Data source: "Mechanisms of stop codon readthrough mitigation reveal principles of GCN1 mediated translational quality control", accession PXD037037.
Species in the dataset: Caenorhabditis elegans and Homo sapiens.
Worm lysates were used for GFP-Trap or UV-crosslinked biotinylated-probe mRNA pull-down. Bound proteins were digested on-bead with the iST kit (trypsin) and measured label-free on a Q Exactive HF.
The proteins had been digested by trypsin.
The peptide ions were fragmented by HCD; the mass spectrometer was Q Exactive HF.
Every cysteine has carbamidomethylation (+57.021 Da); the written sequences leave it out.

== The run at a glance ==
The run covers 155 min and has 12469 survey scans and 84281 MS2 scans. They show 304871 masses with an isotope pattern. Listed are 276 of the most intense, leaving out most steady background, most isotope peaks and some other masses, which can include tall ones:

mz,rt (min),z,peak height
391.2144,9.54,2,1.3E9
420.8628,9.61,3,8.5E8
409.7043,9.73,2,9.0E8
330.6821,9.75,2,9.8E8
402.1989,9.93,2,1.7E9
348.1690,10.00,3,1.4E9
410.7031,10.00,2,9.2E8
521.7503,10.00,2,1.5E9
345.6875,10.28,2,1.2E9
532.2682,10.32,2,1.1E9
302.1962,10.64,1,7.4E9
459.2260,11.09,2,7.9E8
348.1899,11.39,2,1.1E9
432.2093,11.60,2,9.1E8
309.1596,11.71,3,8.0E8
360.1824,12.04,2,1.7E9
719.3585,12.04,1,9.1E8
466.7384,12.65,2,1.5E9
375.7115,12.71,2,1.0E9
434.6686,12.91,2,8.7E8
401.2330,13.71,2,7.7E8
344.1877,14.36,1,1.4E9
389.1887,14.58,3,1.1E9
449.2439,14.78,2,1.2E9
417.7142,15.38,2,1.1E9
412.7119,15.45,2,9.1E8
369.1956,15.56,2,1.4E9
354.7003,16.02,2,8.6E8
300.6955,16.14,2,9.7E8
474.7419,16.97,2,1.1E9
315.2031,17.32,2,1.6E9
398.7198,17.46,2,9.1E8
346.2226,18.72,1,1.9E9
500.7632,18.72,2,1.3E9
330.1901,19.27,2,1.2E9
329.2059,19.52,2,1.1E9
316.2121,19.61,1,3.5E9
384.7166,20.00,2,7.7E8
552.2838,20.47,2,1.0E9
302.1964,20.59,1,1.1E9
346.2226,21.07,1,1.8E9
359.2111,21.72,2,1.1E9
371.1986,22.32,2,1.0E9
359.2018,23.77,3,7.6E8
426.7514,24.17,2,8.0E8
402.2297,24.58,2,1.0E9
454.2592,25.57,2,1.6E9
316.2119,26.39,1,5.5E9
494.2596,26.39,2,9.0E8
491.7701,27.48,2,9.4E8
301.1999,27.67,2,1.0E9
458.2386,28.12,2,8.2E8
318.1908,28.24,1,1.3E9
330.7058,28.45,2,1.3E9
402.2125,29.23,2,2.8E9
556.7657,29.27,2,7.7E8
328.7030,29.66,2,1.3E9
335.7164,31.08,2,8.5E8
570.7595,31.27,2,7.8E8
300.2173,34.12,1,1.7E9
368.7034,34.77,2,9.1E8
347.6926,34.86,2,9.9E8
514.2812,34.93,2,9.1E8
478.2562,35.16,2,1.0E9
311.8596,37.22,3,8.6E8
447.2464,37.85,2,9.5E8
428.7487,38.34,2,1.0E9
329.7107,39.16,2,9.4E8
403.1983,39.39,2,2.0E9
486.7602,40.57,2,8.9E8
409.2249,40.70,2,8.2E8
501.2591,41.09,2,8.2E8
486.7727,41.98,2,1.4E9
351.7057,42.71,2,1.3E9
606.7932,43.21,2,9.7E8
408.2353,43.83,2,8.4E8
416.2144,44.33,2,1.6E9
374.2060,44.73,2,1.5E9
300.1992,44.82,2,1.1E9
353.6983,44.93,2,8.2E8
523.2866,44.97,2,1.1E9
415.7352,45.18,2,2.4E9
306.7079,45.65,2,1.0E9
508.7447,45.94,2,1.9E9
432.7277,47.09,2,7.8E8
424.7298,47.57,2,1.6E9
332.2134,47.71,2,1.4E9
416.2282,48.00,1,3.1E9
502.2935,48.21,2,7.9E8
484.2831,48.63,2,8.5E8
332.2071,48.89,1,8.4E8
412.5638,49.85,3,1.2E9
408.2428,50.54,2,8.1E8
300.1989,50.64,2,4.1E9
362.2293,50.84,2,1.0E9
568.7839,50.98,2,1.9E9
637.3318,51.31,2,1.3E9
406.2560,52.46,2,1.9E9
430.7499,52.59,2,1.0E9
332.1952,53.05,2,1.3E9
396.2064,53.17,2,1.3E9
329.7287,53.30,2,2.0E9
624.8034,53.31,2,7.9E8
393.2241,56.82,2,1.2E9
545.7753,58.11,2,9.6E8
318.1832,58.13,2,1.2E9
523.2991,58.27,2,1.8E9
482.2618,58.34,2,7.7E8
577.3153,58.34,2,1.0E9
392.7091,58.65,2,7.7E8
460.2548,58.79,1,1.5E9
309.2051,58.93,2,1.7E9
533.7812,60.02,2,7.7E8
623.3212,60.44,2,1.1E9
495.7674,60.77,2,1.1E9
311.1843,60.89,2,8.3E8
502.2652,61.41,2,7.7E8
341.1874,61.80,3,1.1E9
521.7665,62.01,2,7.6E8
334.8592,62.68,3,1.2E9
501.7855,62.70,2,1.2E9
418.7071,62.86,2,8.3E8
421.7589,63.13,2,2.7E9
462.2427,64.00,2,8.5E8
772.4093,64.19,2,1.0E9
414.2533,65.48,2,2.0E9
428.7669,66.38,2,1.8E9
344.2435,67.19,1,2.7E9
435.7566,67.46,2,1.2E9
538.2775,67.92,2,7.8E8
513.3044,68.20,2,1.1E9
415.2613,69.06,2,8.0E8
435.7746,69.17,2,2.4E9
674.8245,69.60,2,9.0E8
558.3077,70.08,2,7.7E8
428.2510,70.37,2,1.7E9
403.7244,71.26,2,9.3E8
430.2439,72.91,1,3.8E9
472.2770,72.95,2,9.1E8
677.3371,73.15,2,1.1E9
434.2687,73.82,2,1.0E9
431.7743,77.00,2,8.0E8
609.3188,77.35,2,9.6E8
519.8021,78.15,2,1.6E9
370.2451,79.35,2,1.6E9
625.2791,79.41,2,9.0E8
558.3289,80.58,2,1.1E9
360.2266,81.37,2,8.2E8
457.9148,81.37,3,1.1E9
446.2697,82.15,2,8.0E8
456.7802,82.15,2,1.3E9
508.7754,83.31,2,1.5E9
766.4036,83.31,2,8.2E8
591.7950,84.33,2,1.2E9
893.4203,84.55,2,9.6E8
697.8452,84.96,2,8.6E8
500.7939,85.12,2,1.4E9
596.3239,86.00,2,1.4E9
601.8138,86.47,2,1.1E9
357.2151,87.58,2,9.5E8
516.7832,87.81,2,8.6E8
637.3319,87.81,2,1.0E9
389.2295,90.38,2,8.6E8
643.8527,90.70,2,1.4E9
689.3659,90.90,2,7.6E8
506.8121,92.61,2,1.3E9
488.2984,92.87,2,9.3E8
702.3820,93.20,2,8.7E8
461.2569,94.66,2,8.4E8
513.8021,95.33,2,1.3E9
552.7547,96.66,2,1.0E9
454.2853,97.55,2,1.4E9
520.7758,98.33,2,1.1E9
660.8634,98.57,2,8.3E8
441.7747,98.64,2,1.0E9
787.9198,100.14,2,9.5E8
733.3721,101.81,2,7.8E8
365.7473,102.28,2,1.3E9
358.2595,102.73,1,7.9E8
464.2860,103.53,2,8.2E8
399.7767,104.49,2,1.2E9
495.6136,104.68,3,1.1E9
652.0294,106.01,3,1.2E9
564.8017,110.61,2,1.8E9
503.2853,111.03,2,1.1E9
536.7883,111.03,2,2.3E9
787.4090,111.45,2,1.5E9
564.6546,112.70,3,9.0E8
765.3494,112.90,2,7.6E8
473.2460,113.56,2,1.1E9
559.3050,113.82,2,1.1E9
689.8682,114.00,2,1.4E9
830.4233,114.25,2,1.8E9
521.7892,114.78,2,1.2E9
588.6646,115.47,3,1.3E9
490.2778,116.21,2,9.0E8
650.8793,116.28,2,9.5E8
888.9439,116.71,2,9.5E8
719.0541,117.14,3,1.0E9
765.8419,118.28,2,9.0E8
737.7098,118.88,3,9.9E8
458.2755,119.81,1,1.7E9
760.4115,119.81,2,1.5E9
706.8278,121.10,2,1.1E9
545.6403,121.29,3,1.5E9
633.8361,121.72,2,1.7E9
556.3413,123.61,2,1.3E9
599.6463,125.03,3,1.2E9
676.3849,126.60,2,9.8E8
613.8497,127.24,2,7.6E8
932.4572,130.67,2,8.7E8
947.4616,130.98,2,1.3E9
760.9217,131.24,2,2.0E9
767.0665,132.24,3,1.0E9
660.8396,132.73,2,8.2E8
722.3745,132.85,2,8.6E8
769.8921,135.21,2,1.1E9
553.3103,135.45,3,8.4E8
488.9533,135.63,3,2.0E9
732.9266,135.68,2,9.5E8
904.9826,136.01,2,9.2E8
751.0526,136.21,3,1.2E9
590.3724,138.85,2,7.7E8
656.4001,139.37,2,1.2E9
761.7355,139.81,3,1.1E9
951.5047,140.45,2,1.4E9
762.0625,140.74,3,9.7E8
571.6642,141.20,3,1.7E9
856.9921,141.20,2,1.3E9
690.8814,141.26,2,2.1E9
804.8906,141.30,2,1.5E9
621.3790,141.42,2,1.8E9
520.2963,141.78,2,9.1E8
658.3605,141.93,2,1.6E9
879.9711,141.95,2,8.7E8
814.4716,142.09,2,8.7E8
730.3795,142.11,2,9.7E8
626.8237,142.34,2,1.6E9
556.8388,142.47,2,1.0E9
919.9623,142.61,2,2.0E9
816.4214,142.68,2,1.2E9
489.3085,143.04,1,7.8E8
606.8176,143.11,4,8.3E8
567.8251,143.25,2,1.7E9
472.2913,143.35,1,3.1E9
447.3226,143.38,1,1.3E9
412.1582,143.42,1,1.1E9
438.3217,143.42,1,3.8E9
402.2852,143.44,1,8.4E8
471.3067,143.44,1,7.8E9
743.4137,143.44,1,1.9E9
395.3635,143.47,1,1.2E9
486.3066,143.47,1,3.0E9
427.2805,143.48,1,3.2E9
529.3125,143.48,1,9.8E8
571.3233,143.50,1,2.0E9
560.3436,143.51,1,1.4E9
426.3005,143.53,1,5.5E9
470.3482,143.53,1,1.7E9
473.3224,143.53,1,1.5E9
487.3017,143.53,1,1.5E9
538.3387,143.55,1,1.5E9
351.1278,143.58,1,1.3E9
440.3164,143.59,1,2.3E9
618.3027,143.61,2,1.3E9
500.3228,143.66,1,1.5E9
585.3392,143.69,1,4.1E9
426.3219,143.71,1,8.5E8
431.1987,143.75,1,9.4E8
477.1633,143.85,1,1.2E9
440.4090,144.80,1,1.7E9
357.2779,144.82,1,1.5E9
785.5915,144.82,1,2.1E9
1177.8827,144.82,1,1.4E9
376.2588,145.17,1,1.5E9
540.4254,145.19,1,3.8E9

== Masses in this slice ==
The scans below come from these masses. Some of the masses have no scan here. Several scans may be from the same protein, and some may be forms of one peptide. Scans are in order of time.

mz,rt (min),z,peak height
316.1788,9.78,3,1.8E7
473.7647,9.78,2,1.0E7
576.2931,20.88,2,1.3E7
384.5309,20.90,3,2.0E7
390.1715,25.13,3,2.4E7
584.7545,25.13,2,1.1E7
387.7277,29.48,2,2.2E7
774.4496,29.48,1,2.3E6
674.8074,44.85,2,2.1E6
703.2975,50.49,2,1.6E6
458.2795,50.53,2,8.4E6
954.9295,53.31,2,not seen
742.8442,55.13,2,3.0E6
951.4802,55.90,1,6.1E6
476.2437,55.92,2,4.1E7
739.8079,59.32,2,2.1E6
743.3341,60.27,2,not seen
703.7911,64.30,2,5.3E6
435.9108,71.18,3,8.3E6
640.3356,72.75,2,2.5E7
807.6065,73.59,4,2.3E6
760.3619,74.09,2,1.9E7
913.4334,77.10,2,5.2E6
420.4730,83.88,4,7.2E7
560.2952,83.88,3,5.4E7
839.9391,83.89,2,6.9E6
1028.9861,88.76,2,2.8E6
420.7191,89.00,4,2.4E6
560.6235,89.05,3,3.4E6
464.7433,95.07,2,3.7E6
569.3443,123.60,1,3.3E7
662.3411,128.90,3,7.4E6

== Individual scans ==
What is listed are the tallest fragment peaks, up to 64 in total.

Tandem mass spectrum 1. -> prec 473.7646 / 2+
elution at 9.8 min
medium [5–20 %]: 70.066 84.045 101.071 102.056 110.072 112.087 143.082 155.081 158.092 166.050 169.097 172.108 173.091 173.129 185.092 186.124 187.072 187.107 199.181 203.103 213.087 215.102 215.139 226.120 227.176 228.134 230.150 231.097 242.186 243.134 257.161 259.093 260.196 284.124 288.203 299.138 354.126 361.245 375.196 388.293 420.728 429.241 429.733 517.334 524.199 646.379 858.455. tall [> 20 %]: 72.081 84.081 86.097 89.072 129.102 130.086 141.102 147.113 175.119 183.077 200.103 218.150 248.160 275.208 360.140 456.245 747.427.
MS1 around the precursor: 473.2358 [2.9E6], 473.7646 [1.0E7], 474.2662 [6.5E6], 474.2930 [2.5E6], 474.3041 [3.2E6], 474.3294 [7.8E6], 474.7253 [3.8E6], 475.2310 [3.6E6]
Identified fragments:
| m/z | ion |
|---|---|
| 84.045 | immonium E-H2O |
| 84.081 | immonium K-NH3 |
| 86.097 | immonium L/I |
| 101.071 | immonium Q |
| 102.056 | immonium E |
| 129.102 | y1-H2O |
| 130.086 | y1-NH3 |
| 147.113 | y1 |
| 172.108 | a2 |
| 183.077 | b2-NH3 |
| 200.103 | b2 |
| 275.208 | y2 |
| 284.124 | b3-NH3 |
| 360.140 | int(TEE) |
| 388.293 | y3 |
| 429.241 | y7-H2O(2+) |
| 429.733 | y7-NH3(2+) |
| 517.334 | y4 |
| 646.379 | y5 |
| 747.427 | y6 |
| 858.455 | y7-NH3 |
Candidate sequences:
- AQTEELKK, probability 0.95

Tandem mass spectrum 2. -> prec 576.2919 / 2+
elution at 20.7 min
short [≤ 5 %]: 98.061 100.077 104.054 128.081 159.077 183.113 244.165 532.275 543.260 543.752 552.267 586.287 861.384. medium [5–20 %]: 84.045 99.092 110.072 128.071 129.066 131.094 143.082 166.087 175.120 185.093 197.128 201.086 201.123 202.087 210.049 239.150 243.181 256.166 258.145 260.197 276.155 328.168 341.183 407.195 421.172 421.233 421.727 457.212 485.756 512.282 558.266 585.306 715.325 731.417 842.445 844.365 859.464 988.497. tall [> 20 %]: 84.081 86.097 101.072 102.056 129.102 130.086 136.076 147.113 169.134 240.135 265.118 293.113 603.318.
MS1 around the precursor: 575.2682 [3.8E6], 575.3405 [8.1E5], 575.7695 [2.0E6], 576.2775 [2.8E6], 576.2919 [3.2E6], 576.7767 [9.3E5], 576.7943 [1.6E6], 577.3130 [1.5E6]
Identified fragments:
| m/z | ion |
|---|---|
| 84.045 | immonium E-H2O |
| 84.081 | immonium K-NH3 |
| 101.072 | immonium Q |
| 102.056 | immonium E |
| 104.054 | immonium M |
| 129.102 | y1-H2O |
| 130.086 | y1-NH3 |
| 136.076 | immonium Y |
| 147.113 | y1 |
| 169.134 | int(PV-CO) |
| 197.128 | int(PV) |
| 258.145 | y2-H2O |
| 265.118 | a2 |
| 276.155 | y2 |
| 293.113 | b2 |
| 328.168 | int(PVM) |
| 407.195 | y3 |
| 421.172 | b3 |
| 421.233 | y7-H2O(2+) |
| 421.727 | y7-NH3(2+) |
| 457.212 | int(PVME) |
| 485.756 | y8-H2O(2+) |
| 585.306 | y5-H2O |
| 586.287 | y5-NH3 |
| 603.318 | y5 |
| 731.417 | y6 |
| 842.445 | y7-NH3 |
| 859.464 | y7 |
Candidate sequences:
- YEQKPVMEK, probability 0.99

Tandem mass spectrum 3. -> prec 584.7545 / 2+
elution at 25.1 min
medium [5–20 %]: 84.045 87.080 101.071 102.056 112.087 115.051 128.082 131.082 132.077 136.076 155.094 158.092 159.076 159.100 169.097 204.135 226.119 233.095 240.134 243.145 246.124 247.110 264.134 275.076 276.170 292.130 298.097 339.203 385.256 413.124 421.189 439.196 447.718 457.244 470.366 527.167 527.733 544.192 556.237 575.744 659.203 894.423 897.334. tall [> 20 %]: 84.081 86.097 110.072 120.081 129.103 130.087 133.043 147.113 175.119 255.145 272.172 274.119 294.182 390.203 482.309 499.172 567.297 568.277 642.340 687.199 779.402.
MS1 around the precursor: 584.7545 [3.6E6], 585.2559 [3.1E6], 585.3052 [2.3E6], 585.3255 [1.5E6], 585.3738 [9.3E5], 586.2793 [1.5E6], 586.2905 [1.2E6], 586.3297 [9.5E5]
Identified fragments:
| m/z | ion |
|---|---|
| 86.097 | immonium L/I |
| 110.072 | immonium H |
| 112.087 | immonium R-NH3 |
| 115.051 | b2 |
| 133.043 | immonium C(cam) |
| 158.092 | y1-NH3 |
| 175.119 | y1 |
| 255.145 | y2-NH3 |
| 272.172 | y2 |
| 298.097 | int(HC) |
| 385.256 | y3 |
| 390.203 | y6(2+) |
| 413.124 | int(CDH) |
| 447.718 | y7(2+) |
| 482.309 | y4 |
| 499.172 | a5 |
| 527.167 | b5 |
| 527.733 | y8(2+) |
| 556.237 | y9(2+) |
| 575.744 | precursor-H2O(2+) |
| 642.340 | y5 |
| 659.203 | a6 |
| 687.199 | b6 |
| 779.402 | y6 |
| 894.423 | y7 |
| 897.334 | b8 |
Candidate sequences:
- GGCDHCPIPR, probability 0.99

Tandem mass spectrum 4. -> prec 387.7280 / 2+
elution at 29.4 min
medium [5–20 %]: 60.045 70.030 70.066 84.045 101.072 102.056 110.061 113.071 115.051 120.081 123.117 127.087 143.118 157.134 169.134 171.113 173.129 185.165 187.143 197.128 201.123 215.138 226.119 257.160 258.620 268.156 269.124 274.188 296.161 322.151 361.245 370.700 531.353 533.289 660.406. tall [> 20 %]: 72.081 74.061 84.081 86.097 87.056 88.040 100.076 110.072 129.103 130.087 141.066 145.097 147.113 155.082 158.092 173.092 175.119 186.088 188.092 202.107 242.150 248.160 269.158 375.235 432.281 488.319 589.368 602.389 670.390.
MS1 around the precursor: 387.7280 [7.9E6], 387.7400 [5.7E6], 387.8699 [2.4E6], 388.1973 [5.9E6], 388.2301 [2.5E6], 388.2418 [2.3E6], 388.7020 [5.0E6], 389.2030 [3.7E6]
Identified fragments:
| m/z | ion |
|---|---|
| 72.081 | immonium V |
| 74.061 | immonium T |
| 86.097 | immonium L/I |
| 87.056 | a1 |
| 158.092 | a2 |
| 175.119 | y1 |
| 186.088 | b2 |
| 257.160 | y2-NH3 |
| 269.124 | b3-H2O |
| 274.188 | y2 |
| 375.235 | y3 |
| 488.319 | y4 |
| 589.368 | y5 |
| 660.406 | y6 |
Candidate sequences:
- NATLTVR, probability 0.99

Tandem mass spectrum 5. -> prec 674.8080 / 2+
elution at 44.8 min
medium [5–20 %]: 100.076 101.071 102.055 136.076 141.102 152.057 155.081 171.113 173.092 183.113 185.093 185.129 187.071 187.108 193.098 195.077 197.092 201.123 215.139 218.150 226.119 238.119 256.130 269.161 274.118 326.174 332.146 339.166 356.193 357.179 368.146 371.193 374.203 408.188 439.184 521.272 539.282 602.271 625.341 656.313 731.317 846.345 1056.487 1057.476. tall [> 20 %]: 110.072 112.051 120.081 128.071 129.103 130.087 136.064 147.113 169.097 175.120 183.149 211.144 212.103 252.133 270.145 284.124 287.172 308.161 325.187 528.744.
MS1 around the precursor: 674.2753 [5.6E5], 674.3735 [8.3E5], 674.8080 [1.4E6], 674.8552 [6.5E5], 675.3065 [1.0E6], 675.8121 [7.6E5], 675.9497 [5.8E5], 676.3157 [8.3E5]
Identified fragments:
| m/z | ion |
|---|---|
| 102.055 | immonium E |
| 110.072 | immonium H |
| 120.081 | immonium F |
| 129.103 | y1-H2O |
| 130.087 | y1-NH3 |
| 147.113 | y1 |
| 274.118 | b3-H2O |
| 326.174 | int(PLD) |
| 408.188 | y3 |
| 528.744 | y9(2+) |
| 602.271 | y10(2+) |
| 731.317 | y6 |
| 846.345 | y7 |
| 1056.487 | y9 |
Candidate sequences:
- GSFPLDHEGTCK via the M+1 peak, probability 0.99

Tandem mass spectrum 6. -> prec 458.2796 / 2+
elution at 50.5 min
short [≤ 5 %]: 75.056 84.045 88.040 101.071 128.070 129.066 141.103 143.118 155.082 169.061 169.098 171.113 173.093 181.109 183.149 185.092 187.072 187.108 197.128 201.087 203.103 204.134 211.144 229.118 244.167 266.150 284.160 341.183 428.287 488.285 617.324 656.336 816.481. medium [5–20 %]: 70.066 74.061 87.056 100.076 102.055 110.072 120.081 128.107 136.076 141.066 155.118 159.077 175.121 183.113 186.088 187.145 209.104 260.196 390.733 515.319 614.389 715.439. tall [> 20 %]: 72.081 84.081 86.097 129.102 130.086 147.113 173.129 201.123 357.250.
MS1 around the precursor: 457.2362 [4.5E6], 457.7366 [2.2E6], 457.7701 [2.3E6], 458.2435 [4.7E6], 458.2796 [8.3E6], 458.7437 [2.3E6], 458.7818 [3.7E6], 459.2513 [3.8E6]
Identified fragments:
| m/z | ion |
|---|---|
| 70.066 | immonium P |
| 72.081 | immonium V |
| 74.061 | immonium T |
| 84.081 | immonium K-NH3 |
| 86.097 | immonium L/I |
| 129.102 | y1-H2O |
| 130.086 | y1-NH3 |
| 141.066 | int(SA-H2O) |
| 141.103 | int(AP-CO) |
| 147.113 | y1 |
| 159.077 | int(SA) |
| 169.098 | int(AP) |
| 173.129 | a2 |
| 183.113 | b2-H2O |
| 183.149 | int(PL-CO) |
| 185.092 | int(TT-H2O) |
| 187.108 | int(VS) |
| 201.123 | b2 |
| 203.103 | int(TT) |
| 211.144 | int(PL) |
| 260.196 | y2 |
| 284.160 | b3-H2O |
| 357.250 | y3 |
| 428.287 | y4 |
| 515.319 | y5 |
| 614.389 | y6 |
| 715.439 | y7 |
| 816.481 | y8 |
Candidate sequences:
- VTTVSAPLK, probability 0.99

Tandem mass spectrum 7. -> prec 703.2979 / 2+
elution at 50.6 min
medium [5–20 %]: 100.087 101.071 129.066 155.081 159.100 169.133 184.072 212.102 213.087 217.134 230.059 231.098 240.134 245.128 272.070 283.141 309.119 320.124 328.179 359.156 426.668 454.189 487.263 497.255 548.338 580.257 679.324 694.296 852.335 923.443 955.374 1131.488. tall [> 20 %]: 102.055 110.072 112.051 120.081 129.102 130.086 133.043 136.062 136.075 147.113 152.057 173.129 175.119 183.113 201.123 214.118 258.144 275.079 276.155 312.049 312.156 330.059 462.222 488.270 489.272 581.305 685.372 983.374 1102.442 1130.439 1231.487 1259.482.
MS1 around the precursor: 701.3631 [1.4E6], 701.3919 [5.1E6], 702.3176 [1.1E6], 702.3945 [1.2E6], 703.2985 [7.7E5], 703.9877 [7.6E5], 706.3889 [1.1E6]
Identified fragments:
| m/z | ion |
|---|---|
| 102.055 | immonium E |
| 120.081 | immonium F |
| 129.102 | y1-H2O |
| 130.086 | y1-NH3 |
| 133.043 | a1 |
| 136.075 | immonium Y |
| 147.113 | y1 |
| 258.144 | y2-H2O |
| 275.079 | b2 |
| 276.155 | y2 |
| 426.668 | b6(2+) |
| 694.296 | precursor-H2O(2+) |
| 852.335 | b6 |
| 955.374 | a7 |
| 983.374 | b7 |
| 1102.442 | a8 |
| 1130.439 | b8 |
| 1231.487 | a9 |
| 1259.482 | b9 |
Candidate sequences:
- CNYEREMFEK, probability 0.98

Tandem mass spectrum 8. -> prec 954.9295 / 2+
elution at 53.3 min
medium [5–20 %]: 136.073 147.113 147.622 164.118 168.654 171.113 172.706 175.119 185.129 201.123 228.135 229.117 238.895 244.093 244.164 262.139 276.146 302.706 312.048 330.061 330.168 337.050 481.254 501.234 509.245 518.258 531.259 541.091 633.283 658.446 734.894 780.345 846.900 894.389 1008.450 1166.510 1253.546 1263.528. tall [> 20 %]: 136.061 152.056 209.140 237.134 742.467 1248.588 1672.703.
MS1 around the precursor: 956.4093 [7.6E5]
Identified fragments:
| m/z | ion |
|---|---|
| 147.113 | y1 |
| 209.140 | a2 |
| 237.134 | b2 |
| 244.093 | int(DQ) |
| 262.139 | y2 |
| 481.254 | a6 |
| 501.234 | y4-NH3 |
| 509.245 | b6 |
| 518.258 | y4 |
| 633.283 | y5 |
| 780.345 | y6 |
| 894.389 | y7 |
| 1008.450 | y8 |
| 1166.510 | y10 |
| 1253.546 | y11 |
| 1672.703 | y16 |
Candidate sequences:
- HVSGGAFSSANNFDQQDK, probability 0.99

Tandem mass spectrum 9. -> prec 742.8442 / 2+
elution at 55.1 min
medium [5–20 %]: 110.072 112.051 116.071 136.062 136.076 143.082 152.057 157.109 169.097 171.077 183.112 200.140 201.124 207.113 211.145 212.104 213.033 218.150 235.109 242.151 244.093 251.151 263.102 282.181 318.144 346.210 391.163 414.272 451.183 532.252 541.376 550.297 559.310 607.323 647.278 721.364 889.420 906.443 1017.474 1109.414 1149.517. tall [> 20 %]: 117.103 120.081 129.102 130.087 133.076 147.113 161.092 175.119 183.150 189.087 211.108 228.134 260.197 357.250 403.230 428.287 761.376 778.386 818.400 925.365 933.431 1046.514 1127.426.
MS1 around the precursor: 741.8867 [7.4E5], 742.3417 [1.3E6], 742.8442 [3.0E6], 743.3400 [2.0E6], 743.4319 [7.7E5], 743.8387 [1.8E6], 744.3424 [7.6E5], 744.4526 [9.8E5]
Identified fragments:
| m/z | ion |
|---|---|
| 120.081 | immonium F |
| 129.102 | y1-H2O |
| 130.087 | y1-NH3 |
| 147.113 | y1 |
| 161.092 | a2 |
| 171.077 | b2-H2O |
| 189.087 | b2 |
| 200.140 | y2-H2O |
| 201.124 | y2-NH3 |
| 218.150 | y2 |
| 318.144 | b3-H2O |
| 346.210 | y4 |
| 391.163 | int(FDQ) |
| 403.230 | y5 |
| 451.183 | b4 |
| 550.297 | y6 |
| 607.323 | y7 |
| 721.364 | y8 |
| 778.386 | y9 |
| 889.420 | y10-NH3 |
| 906.443 | y10 |
| 1017.474 | y11-NH3 |
Candidate sequences:
- TSFDQQGNGFGGAAK, probability 0.99

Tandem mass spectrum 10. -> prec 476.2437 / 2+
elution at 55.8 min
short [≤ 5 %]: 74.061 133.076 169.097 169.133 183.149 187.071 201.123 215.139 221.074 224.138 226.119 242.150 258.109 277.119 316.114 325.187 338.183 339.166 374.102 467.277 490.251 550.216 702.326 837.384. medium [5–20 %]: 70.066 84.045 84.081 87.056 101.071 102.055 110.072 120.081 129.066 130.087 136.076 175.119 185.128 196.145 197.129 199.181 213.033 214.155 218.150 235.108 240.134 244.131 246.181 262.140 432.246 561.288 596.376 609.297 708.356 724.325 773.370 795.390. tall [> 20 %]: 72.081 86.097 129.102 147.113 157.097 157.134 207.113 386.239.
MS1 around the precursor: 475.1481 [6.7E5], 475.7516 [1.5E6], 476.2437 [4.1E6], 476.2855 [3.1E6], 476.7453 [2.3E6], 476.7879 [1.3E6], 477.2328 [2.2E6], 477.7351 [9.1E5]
Identified fragments:
| m/z | ion |
|---|---|
| 72.081 | immonium V |
| 84.045 | immonium E-H2O |
| 84.081 | immonium K-NH3 |
| 102.055 | immonium E |
| 120.081 | immonium F |
| 129.102 | a2 |
| 130.087 | y1-NH3 |
| 147.113 | y1 |
| 157.097 | b2 |
| 226.119 | b3-H2O |
| 244.131 | b3 |
| 246.181 | y2 |
| 316.114 | int(EGE) |
| 432.246 | y4 |
| 561.288 | y5 |
| 708.356 | y6 |
| 795.390 | y7 |
Candidate sequences:
- GVSFEGEVK, probability 0.99

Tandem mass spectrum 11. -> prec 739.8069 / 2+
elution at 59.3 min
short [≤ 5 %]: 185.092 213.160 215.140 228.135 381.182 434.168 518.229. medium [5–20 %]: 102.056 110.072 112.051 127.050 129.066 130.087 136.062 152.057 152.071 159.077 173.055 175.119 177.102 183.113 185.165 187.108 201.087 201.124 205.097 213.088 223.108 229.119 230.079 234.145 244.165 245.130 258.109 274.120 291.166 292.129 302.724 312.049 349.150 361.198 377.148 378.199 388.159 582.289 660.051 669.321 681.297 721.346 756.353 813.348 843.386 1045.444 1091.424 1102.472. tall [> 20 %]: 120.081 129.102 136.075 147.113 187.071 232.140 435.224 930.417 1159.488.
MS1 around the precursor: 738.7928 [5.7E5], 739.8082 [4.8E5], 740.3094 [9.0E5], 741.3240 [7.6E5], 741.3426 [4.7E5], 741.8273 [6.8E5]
Identified fragments:
| m/z | ion |
|---|---|
| 120.081 | immonium F |
| 129.102 | y1-H2O |
| 130.087 | y1-NH3 |
| 147.113 | y1 |
| 173.055 | b2 |
| 177.102 | int(GF-CO) |
| 205.097 | int(GF) |
| 230.079 | int(GGD) |
| 234.145 | y2 |
| 291.166 | y3 |
| 292.129 | a3 |
| 349.150 | a4 |
| 377.148 | b4 |
| 378.199 | y4 |
| 434.168 | b5 |
| 435.224 | y5 |
| 582.289 | y6 |
| 669.321 | y7 |
| 756.353 | y8 |
| 843.386 | y9 |
| 930.417 | y10 |
| 1045.444 | y11 |
| 1102.472 | y12 |
| 1159.488 | y13 |
Candidate sequences:
- N(deam)GFGGDSSSSFGSGSK, probability 0.98

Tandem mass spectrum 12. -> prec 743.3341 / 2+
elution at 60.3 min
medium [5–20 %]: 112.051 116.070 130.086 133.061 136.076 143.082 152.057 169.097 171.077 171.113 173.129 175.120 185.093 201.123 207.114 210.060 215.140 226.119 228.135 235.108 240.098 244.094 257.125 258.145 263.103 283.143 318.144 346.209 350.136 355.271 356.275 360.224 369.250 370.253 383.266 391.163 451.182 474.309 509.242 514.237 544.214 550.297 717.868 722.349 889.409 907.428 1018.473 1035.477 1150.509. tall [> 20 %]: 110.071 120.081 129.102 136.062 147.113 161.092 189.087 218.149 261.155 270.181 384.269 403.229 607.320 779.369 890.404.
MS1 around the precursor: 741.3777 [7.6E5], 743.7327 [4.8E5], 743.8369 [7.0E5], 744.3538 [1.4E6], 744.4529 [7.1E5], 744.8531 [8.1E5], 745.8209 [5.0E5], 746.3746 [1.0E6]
Against scan 9, this peptide measures about 0.98 Da heavier. The peaks in common include scan 9's b2, b4, y1, y2, y4, y5, y6 and y7. Shifted by that mass: that scan's y8 to 722.349, y9 to 779.369, y10 to 907.428.
Identified fragments:
| m/z | ion |
|---|---|
| 120.081 | immonium F |
| 129.102 | y1-H2O |
| 130.086 | y1-NH3 |
| 143.082 | int(AA) |
| 147.113 | y1 |
| 161.092 | a2 |
| 171.077 | b2-H2O |
| 189.087 | b2 |
| 201.123 | y2-NH3 |
| 207.114 | int(SF-CO) |
| 218.149 | y2 |
| 235.108 | int(SF) |
| 244.094 | int(DQ) |
| 257.125 | int(QQ) |
| 263.103 | int(FD) |
| 318.144 | b3-H2O |
| 346.209 | y4 |
| 350.136 | int(SFD) |
| 391.163 | int(FDQ) |
| 403.229 | y5 |
| 451.182 | b4 |
| 550.297 | y6 |
| 607.320 | y7 |
| 722.349 | y8 |
| 779.369 | y9 |
| 890.404 | y10-NH3 |
| 907.428 | y10 |
| 1035.477 | y11 |
| 1150.509 | y12 |
Candidate sequences:
- TSFDQQGN(deam)GFGGAAK, probability 0.99

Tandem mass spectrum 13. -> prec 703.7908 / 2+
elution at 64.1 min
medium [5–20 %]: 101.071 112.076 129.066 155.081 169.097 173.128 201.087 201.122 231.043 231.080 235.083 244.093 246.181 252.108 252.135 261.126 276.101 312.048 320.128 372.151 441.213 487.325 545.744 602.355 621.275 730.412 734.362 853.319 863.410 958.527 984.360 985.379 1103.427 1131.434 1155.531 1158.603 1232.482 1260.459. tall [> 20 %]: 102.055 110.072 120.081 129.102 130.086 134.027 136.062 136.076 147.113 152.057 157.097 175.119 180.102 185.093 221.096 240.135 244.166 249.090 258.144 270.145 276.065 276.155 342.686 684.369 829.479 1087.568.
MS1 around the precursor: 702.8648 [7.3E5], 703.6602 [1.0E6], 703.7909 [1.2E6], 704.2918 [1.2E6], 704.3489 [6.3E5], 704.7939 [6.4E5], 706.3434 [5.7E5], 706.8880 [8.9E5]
Compared with scan 7, this peptide measures about 0.99 Da heavier. Shared peaks include scan 7's y1 and y2. Moved by the same mass: scan 7's b2 to 276.065, b6 to 853.319, b7 to 984.360, b8 to 1131.434, b9 to 1260.459.
Identified fragments:
| m/z | ion |
|---|---|
| 102.055 | immonium E |
| 120.081 | immonium F |
| 129.102 | y1-H2O |
| 130.086 | y1-NH3 |
| 136.076 | immonium Y |
| 147.113 | y1 |
| 258.144 | y2-H2O |
| 276.065 | b2 |
| 276.155 | y2 |
| 853.319 | b6 |
| 984.360 | b7 |
| 1103.427 | a8 |
| 1131.434 | b8 |
| 1260.459 | b9 |
Candidate sequences:
- CN(deam)YEREMFEK, probability 0.99

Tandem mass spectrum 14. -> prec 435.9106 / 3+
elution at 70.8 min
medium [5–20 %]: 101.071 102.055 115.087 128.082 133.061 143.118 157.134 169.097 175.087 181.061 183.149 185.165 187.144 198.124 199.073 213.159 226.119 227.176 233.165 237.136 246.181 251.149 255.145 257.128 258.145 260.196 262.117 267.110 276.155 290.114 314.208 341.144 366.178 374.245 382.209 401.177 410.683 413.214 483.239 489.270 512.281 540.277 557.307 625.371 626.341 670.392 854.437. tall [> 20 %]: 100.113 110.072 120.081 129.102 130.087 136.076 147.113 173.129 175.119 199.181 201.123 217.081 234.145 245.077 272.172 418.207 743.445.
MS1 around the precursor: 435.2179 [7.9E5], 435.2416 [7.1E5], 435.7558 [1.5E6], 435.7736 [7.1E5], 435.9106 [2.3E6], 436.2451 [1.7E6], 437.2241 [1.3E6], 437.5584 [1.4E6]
Identified fragments:
| m/z | ion |
|---|---|
| 101.071 | immonium Q |
| 110.072 | immonium H |
| 129.102 | y1-H2O |
| 130.087 | y1-NH3 |
| 147.113 | y1 |
| 199.181 | a2 |
| 227.176 | b2 |
| 260.196 | y2 |
| 341.144 | int(PQD) |
| 366.178 | int(DLH) |
| 374.245 | y3 |
| 483.239 | y8-NH3(2+) |
| 489.270 | y4 |
| 540.277 | y9(2+) |
| 854.437 | y7 |
Candidate sequences:
- ILPQDLHDNLK, probability 0.99

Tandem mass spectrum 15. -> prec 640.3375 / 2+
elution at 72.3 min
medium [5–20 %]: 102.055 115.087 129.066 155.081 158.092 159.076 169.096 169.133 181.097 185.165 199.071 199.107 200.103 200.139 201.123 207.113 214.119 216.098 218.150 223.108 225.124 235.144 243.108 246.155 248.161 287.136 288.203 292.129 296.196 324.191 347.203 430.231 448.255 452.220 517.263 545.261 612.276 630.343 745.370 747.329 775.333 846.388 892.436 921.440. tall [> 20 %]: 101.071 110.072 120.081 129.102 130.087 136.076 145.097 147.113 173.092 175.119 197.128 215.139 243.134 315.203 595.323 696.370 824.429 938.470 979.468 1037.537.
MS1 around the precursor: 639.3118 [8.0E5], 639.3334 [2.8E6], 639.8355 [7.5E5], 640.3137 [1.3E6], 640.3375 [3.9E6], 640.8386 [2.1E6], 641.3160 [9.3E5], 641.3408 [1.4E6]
Identified fragments:
| m/z | ion |
|---|---|
| 101.071 | immonium Q |
| 102.055 | a1 |
| 120.081 | immonium F |
| 158.092 | y1-NH3 |
| 175.119 | y1 |
| 215.139 | a2 |
| 225.124 | b2-H2O |
| 243.134 | b2 |
| 246.155 | y2 |
| 324.191 | b3-H2O |
| 347.203 | y3 |
| 448.255 | y4 |
| 595.323 | y5 |
| 696.370 | y6 |
| 824.429 | y7 |
| 921.440 | y8-NH3 |
| 938.470 | y8 |
| 1037.537 | y9 |
Candidate sequences:
- ELVNQTFTTAR, probability 0.99

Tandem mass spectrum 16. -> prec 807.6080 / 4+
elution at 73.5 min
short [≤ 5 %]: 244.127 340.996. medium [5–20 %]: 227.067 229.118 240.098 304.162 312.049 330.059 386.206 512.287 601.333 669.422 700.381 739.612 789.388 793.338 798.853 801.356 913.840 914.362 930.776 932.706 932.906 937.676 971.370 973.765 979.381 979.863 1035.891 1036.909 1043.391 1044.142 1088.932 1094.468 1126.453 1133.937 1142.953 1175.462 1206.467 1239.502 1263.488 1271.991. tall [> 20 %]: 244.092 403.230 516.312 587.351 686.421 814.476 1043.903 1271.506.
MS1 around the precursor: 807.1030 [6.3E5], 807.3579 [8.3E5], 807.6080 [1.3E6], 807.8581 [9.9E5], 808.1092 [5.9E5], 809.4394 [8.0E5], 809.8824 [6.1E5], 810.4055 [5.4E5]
Identified fragments:
| m/z | ion |
|---|---|
| 227.067 | b2-NH3 |
| 229.118 | int(VE) |
| 244.092 | b2 |
| 304.162 | y2 |
| 386.206 | y3-NH3 |
| 403.230 | y3 |
| 516.312 | y4 |
| 587.351 | y5 |
| 686.421 | y6 |
| 814.476 | y7 |
| 979.381 | b15(2+) |
| 1043.903 | b16(2+) |
| 1133.937 | b18-H2O(2+) |
| 1142.953 | b18(2+) |
| 1271.506 | b20(2+) |
Candidate sequences:
- DQEM(diox)NYEESRREQDDEPTEQVAIVER, probability 0.35

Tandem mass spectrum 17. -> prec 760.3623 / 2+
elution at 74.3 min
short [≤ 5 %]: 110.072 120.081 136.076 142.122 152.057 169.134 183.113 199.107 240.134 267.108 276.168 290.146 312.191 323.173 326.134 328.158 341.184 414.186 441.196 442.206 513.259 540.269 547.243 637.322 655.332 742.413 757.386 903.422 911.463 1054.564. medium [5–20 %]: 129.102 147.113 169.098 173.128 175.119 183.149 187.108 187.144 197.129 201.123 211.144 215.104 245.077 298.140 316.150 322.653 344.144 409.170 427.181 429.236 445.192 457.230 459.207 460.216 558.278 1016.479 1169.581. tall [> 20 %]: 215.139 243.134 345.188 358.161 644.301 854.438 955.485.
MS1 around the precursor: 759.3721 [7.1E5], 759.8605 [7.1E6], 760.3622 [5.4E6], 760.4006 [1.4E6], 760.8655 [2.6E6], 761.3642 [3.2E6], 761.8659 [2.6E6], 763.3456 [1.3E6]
Identified fragments: no ion series assigned
Candidate sequences: none found

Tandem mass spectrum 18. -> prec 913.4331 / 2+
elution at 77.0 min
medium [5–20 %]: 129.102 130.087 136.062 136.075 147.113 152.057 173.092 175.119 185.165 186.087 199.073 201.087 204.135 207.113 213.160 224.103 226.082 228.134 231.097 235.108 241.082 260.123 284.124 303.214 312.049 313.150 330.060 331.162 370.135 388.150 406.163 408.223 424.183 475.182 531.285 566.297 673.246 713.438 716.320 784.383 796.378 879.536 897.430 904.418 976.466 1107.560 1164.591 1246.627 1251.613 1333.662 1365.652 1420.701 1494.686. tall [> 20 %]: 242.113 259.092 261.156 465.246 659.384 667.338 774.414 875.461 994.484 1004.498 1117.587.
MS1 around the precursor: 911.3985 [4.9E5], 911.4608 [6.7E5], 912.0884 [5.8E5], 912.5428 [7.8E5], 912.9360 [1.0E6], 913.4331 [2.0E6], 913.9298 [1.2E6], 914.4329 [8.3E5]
Identified fragments:
| m/z | ion |
|---|---|
| 129.102 | y1-H2O |
| 130.087 | y1-NH3 |
| 147.113 | y1 |
| 173.092 | int(TA) |
| 201.087 | int(AE) |
| 204.135 | y2 |
| 231.097 | int(TE) |
| 242.113 | b3-H2O |
| 260.123 | b3 |
| 261.156 | y3 |
| 313.150 | b4-H2O |
| 331.162 | b4 |
| 408.223 | y4 |
| 465.246 | y5 |
| 566.297 | y6 |
| 667.338 | y7 |
| 796.378 | y8 |
| 897.430 | y9 |
| 904.418 | precursor-NH3(2+) |
| 976.466 | y10-H2O |
| 994.484 | y10 |
| 1107.560 | y11 |
| 1164.591 | y12 |
| 1251.613 | y13 |
| 1365.652 | y14 |
| 1494.686 | y15 |
Candidate sequences:
- ASTAENSGLPTETTGFGGK via the M+1 peak, probability 0.90

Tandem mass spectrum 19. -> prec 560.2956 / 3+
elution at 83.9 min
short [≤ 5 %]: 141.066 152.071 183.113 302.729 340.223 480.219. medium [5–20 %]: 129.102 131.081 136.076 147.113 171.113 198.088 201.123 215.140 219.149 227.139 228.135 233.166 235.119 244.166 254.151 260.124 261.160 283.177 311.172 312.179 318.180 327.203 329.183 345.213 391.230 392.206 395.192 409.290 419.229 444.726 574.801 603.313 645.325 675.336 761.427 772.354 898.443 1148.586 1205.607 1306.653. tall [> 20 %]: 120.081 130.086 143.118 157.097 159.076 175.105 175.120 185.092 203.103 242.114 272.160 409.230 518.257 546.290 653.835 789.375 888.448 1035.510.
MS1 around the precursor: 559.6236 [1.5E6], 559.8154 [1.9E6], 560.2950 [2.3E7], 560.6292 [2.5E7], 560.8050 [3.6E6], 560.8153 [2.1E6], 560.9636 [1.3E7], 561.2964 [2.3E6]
Identified fragments:
| m/z | ion |
|---|---|
| 120.081 | immonium F |
| 131.081 | int(TG-CO) |
| 141.066 | int(TG-H2O) |
| 143.118 | int(GI-CO) |
| 159.076 | int(TG) |
| 171.113 | int(GI) |
| 175.105 | a2 |
| 175.120 | y1 |
| 185.092 | b2-H2O |
| 203.103 | b2 |
| 215.140 | int(IT) |
| 233.166 | int(LF-CO) |
| 235.119 | int(HP) |
| 242.114 | b3-H2O |
| 254.151 | int(TGI-H2O) |
| 260.124 | b3 |
| 261.160 | int(LF) |
| 272.160 | int(TGI) |
| 312.179 | y2 |
| 318.180 | int(GLF) |
| 329.183 | int(GITG) |
| 392.206 | y3-NH3 |
| 395.192 | y6(2+) |
| 409.230 | y3 |
| 419.229 | int(TGLF) |
| 444.726 | y7(2+) |
| 480.219 | int(VNEH) |
| 518.257 | y8(2+) |
| 546.290 | y4 |
| 574.801 | y9(2+) |
| 603.313 | y10(2+) |
| 645.325 | y11-NH3(2+) |
| 653.835 | y11(2+) |
| 675.336 | y5 |
| 772.354 | y6-NH3 |
| 789.375 | y6 |
| 888.448 | y7 |
| 1035.510 | y8 |
| 1148.586 | y9 |
| 1205.607 | y10 |
| 1306.653 | y11 |
Candidate sequences:
- TTGITGLFVNEHPHR, probability 0.99

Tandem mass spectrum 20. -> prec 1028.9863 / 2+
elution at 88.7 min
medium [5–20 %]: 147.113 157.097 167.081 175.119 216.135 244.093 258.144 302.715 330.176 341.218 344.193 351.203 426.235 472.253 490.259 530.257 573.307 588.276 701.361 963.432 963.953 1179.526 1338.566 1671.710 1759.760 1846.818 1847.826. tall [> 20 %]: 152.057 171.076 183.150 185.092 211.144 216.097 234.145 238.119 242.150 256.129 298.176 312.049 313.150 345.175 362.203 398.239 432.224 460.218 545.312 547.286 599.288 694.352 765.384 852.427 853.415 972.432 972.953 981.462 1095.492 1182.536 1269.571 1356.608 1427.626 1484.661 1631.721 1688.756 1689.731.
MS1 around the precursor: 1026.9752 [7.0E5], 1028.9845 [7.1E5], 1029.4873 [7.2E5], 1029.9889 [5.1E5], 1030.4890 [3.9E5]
Identified fragments:
| m/z | ion |
|---|---|
| 147.113 | y1 |
| 157.097 | int(PS-CO) |
| 167.081 | int(PS-H2O) |
| 183.150 | a2 |
| 185.092 | int(PS) |
| 211.144 | b2 |
| 216.097 | int(QS) |
| 216.135 | y2-H2O |
| 234.145 | y2 |
| 238.119 | int(PSA-H2O) |
| 244.093 | int(NE) |
| 256.129 | int(PSA) |
| 298.176 | b3 |
| 313.150 | int(PSAG) |
| 344.193 | y3-H2O |
| 345.175 | y3-NH3 |
| 351.203 | b4-H2O |
| 362.203 | y3 |
| 398.239 | a5 |
| 426.235 | b5 |
| 460.218 | int(PSAGF) |
| 472.253 | y4-H2O |
| 490.259 | y4 |
| 530.257 | y5-NH3 |
| 547.286 | y5 |
| 573.307 | b6 |
| 694.352 | y6 |
| 701.361 | b8 |
| 765.384 | y7 |
| 852.427 | y8 |
| 963.432 | y20-H2O(2+) |
| 972.432 | y20(2+) |
| 981.462 | y9 |
| 1095.492 | y10 |
| 1182.536 | y11 |
| 1269.571 | y12 |
| 1356.608 | y13 |
| 1427.626 | y14 |
| 1484.661 | y15 |
| 1631.721 | y16 |
| 1671.710 | y17-NH3 |
| 1688.756 | y17 |
| 1759.760 | y18 |
| 1846.818 | y19 |
| 1847.826 | y19+i |
Candidate sequences:
- LPSAGFGASSSNESAFGQQSK, probability 0.99

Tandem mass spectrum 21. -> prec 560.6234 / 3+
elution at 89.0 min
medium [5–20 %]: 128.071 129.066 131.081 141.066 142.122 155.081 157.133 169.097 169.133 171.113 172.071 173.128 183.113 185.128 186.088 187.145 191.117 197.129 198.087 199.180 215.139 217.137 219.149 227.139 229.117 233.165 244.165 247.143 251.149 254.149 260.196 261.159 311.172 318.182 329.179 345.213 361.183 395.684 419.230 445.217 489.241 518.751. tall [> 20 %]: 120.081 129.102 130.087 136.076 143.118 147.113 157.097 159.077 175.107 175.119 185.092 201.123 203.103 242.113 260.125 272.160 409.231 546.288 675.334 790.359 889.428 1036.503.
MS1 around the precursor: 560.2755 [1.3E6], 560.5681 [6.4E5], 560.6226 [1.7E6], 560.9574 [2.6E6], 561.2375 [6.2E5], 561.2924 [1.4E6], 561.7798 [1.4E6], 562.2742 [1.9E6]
Compared with scan 19, the neutral mass is about 0.98 Da heavier. Recurring here: that scan's b2, b3, y1, y3, y4 and y5. Moved by the same mass, divided by the ion's charge: that scan's y6 to 790.359, y6(2+) to 395.684, y7 to 889.428, y7(2+) to 445.217, y8 to 1036.503.
Identified fragments:
| m/z | ion |
|---|---|
| 120.081 | immonium F |
| 131.081 | int(TG-CO) |
| 141.066 | int(TG-H2O) |
| 143.118 | int(GI-CO) |
| 159.077 | int(TG) |
| 171.113 | int(GI) |
| 175.107 | a2 |
| 175.119 | y1 |
| 185.092 | b2-H2O |
| 187.145 | int(IT-CO) |
| 197.129 | int(IT-H2O) |
| 203.103 | b2 |
| 215.139 | int(IT) |
| 219.149 | int(FV-CO) |
| 233.165 | int(LF-CO) |
| 242.113 | b3-H2O |
| 247.143 | int(FV) |
| 254.149 | int(TGI-H2O) |
| 260.125 | b3 |
| 261.159 | int(LF) |
| 272.160 | int(TGI) |
| 318.182 | int(GLF) |
| 329.179 | int(GITG) |
| 395.684 | y6(2+) |
| 409.231 | y3 |
| 419.230 | int(TGLF) |
| 445.217 | y7(2+) |
| 518.751 | y8(2+) |
| 546.288 | y4 |
| 675.334 | y5 |
| 790.359 | y6 |
| 889.428 | y7 |
| 1036.503 | y8 |
Candidate sequences:
- TTGITGLFVN(deam)EHPHR, probability 0.99

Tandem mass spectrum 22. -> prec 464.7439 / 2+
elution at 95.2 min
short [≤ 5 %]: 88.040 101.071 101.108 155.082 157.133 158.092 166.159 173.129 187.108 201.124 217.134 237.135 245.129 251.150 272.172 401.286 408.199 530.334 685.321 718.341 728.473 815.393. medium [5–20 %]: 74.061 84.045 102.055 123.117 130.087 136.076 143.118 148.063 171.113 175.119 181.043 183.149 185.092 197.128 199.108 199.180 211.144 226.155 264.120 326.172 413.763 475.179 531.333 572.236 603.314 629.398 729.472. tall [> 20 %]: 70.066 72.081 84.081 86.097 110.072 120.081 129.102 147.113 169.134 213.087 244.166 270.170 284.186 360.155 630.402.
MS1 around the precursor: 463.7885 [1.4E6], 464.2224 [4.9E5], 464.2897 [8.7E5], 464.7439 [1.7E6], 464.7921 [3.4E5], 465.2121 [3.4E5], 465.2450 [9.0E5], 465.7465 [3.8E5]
Identified fragments:
| m/z | ion |
|---|---|
| 70.066 | immonium P |
| 84.081 | immonium K-NH3 |
| 86.097 | immonium L/I |
| 88.040 | immonium D |
| 101.108 | immonium K |
| 120.081 | immonium F |
| 129.102 | y1-H2O |
| 130.087 | y1-NH3 |
| 147.113 | y1 |
| 183.149 | a2 |
| 211.144 | b2 |
| 226.155 | y2-H2O |
| 244.166 | y2 |
| 326.172 | b3 |
| 360.155 | int(DPF) |
| 408.199 | y7(2+) |
| 475.179 | int(DPFD) |
| 572.236 | int(PDPFD) |
| 603.314 | y5 |
| 685.321 | b6 |
| 718.341 | y6 |
| 815.393 | y7 |
Candidate sequences:
- LPDPFDPK, probability 0.95

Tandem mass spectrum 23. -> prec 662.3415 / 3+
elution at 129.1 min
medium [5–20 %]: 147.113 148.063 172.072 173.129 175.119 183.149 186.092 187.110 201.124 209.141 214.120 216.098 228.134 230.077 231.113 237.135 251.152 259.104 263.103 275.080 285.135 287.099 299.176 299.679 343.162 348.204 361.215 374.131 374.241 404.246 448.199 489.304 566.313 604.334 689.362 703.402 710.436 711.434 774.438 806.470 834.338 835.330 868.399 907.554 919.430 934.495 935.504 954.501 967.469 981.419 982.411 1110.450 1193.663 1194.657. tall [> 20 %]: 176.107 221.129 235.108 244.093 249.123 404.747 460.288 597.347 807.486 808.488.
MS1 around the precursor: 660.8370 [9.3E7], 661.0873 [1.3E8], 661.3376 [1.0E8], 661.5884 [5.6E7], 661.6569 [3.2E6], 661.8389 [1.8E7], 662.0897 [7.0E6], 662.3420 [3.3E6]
Identified fragments: no ion series assigned
Candidate sequences: none found

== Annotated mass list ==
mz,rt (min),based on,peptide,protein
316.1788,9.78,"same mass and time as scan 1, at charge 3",AQTEELKK,FH2 domain-containing protein (Q9N362)
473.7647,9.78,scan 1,AQTEELKK,FH2 domain-containing protein (Q9N362)
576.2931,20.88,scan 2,YEQKPVMEK,vit-6
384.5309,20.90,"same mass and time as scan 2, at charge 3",YEQKPVMEK,vit-6
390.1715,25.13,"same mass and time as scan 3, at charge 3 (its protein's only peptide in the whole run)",GGCDHCPIPR,col-73 (rests on one peptide)
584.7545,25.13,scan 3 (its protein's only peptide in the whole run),GGCDHCPIPR,col-73 (rests on one peptide)
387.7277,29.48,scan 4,NATLTVR,FH2 domain-containing protein (Q9N362)
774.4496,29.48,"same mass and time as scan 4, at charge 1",NATLTVR,FH2 domain-containing protein (Q9N362)
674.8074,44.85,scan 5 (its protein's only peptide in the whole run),GSFPLDHEGTCK via the M+1 peak,cox-19 (rests on one peptide)
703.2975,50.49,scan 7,CNYEREMFEK,vit-6
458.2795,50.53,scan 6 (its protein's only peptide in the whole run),VTTVSAPLK,cox-19 (rests on one peptide)
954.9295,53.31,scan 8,HVSGGAFSSANNFDQQDK,glh-4
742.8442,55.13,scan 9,TSFDQQGNGFGGAAK,glh-4
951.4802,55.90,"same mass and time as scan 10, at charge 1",GVSFEGEVK,FH2 domain-containing protein (Q9N362)
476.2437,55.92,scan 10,GVSFEGEVK,FH2 domain-containing protein (Q9N362)
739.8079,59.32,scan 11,N(deam)GFGGDSSSSFGSGSK,glh-4
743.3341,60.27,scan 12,TSFDQQGN(deam)GFGGAAK,glh-4
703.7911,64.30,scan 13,CN(deam)YEREMFEK,vit-6
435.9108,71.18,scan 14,ILPQDLHDNLK,glh-4
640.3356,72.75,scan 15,ELVNQTFTTAR,glh-4
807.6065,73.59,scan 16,DQEM(diox)NYEESRREQDDEPTEQVAIVER (only a guess),"vit-6, if the peptide is right"
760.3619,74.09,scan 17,unknown,-
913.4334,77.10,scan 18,ASTAENSGLPTETTGFGGK via the M+1 peak,glh-4
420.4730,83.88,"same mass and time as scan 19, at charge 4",TTGITGLFVNEHPHR,ndua-5
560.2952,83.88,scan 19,TTGITGLFVNEHPHR,ndua-5
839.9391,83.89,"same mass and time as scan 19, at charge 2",TTGITGLFVNEHPHR,ndua-5
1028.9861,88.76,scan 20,LPSAGFGASSSNESAFGQQSK,glh-4
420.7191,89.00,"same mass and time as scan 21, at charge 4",TTGITGLFVN(deam)EHPHR,ndua-5
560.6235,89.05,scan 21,TTGITGLFVN(deam)EHPHR,ndua-5
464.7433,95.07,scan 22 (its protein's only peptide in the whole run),LPDPFDPK,cox-11 (rests on one peptide)
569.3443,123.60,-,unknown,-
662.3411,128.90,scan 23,unknown,-

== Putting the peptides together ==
- Scans 1, 4 and 10: 3 peptides of FH2 domain-containing protein (CELE_Y55F3AM.13, Q9N362). These scans cover residues 65-72, 192-198 and 216-224 of its 354 residues.
- Scans 2, 7 and 13: 2 peptides of Vitellogenin-6 (vit-6, P18948). These scans cover residues 1323-1331 and 1514-1523 of its 1651 residues. Scan 16 may belong here too.
- Scans 5 and 6: 2 peptides of CHCH domain-containing protein (cox-19, Q95ZT5). These scans cover residues 10-30 of its 85 residues.
- Scans 8, 9, 11, 12, 14, 15, 18 and 20: 7 peptides of ATP-dependent RNA helicase glh-4 (glh-4, O76743). These scans cover residues 97-111, 149-166, 300-320, 328-343, 438-456, 742-752 and 825-835 of its 1156 residues.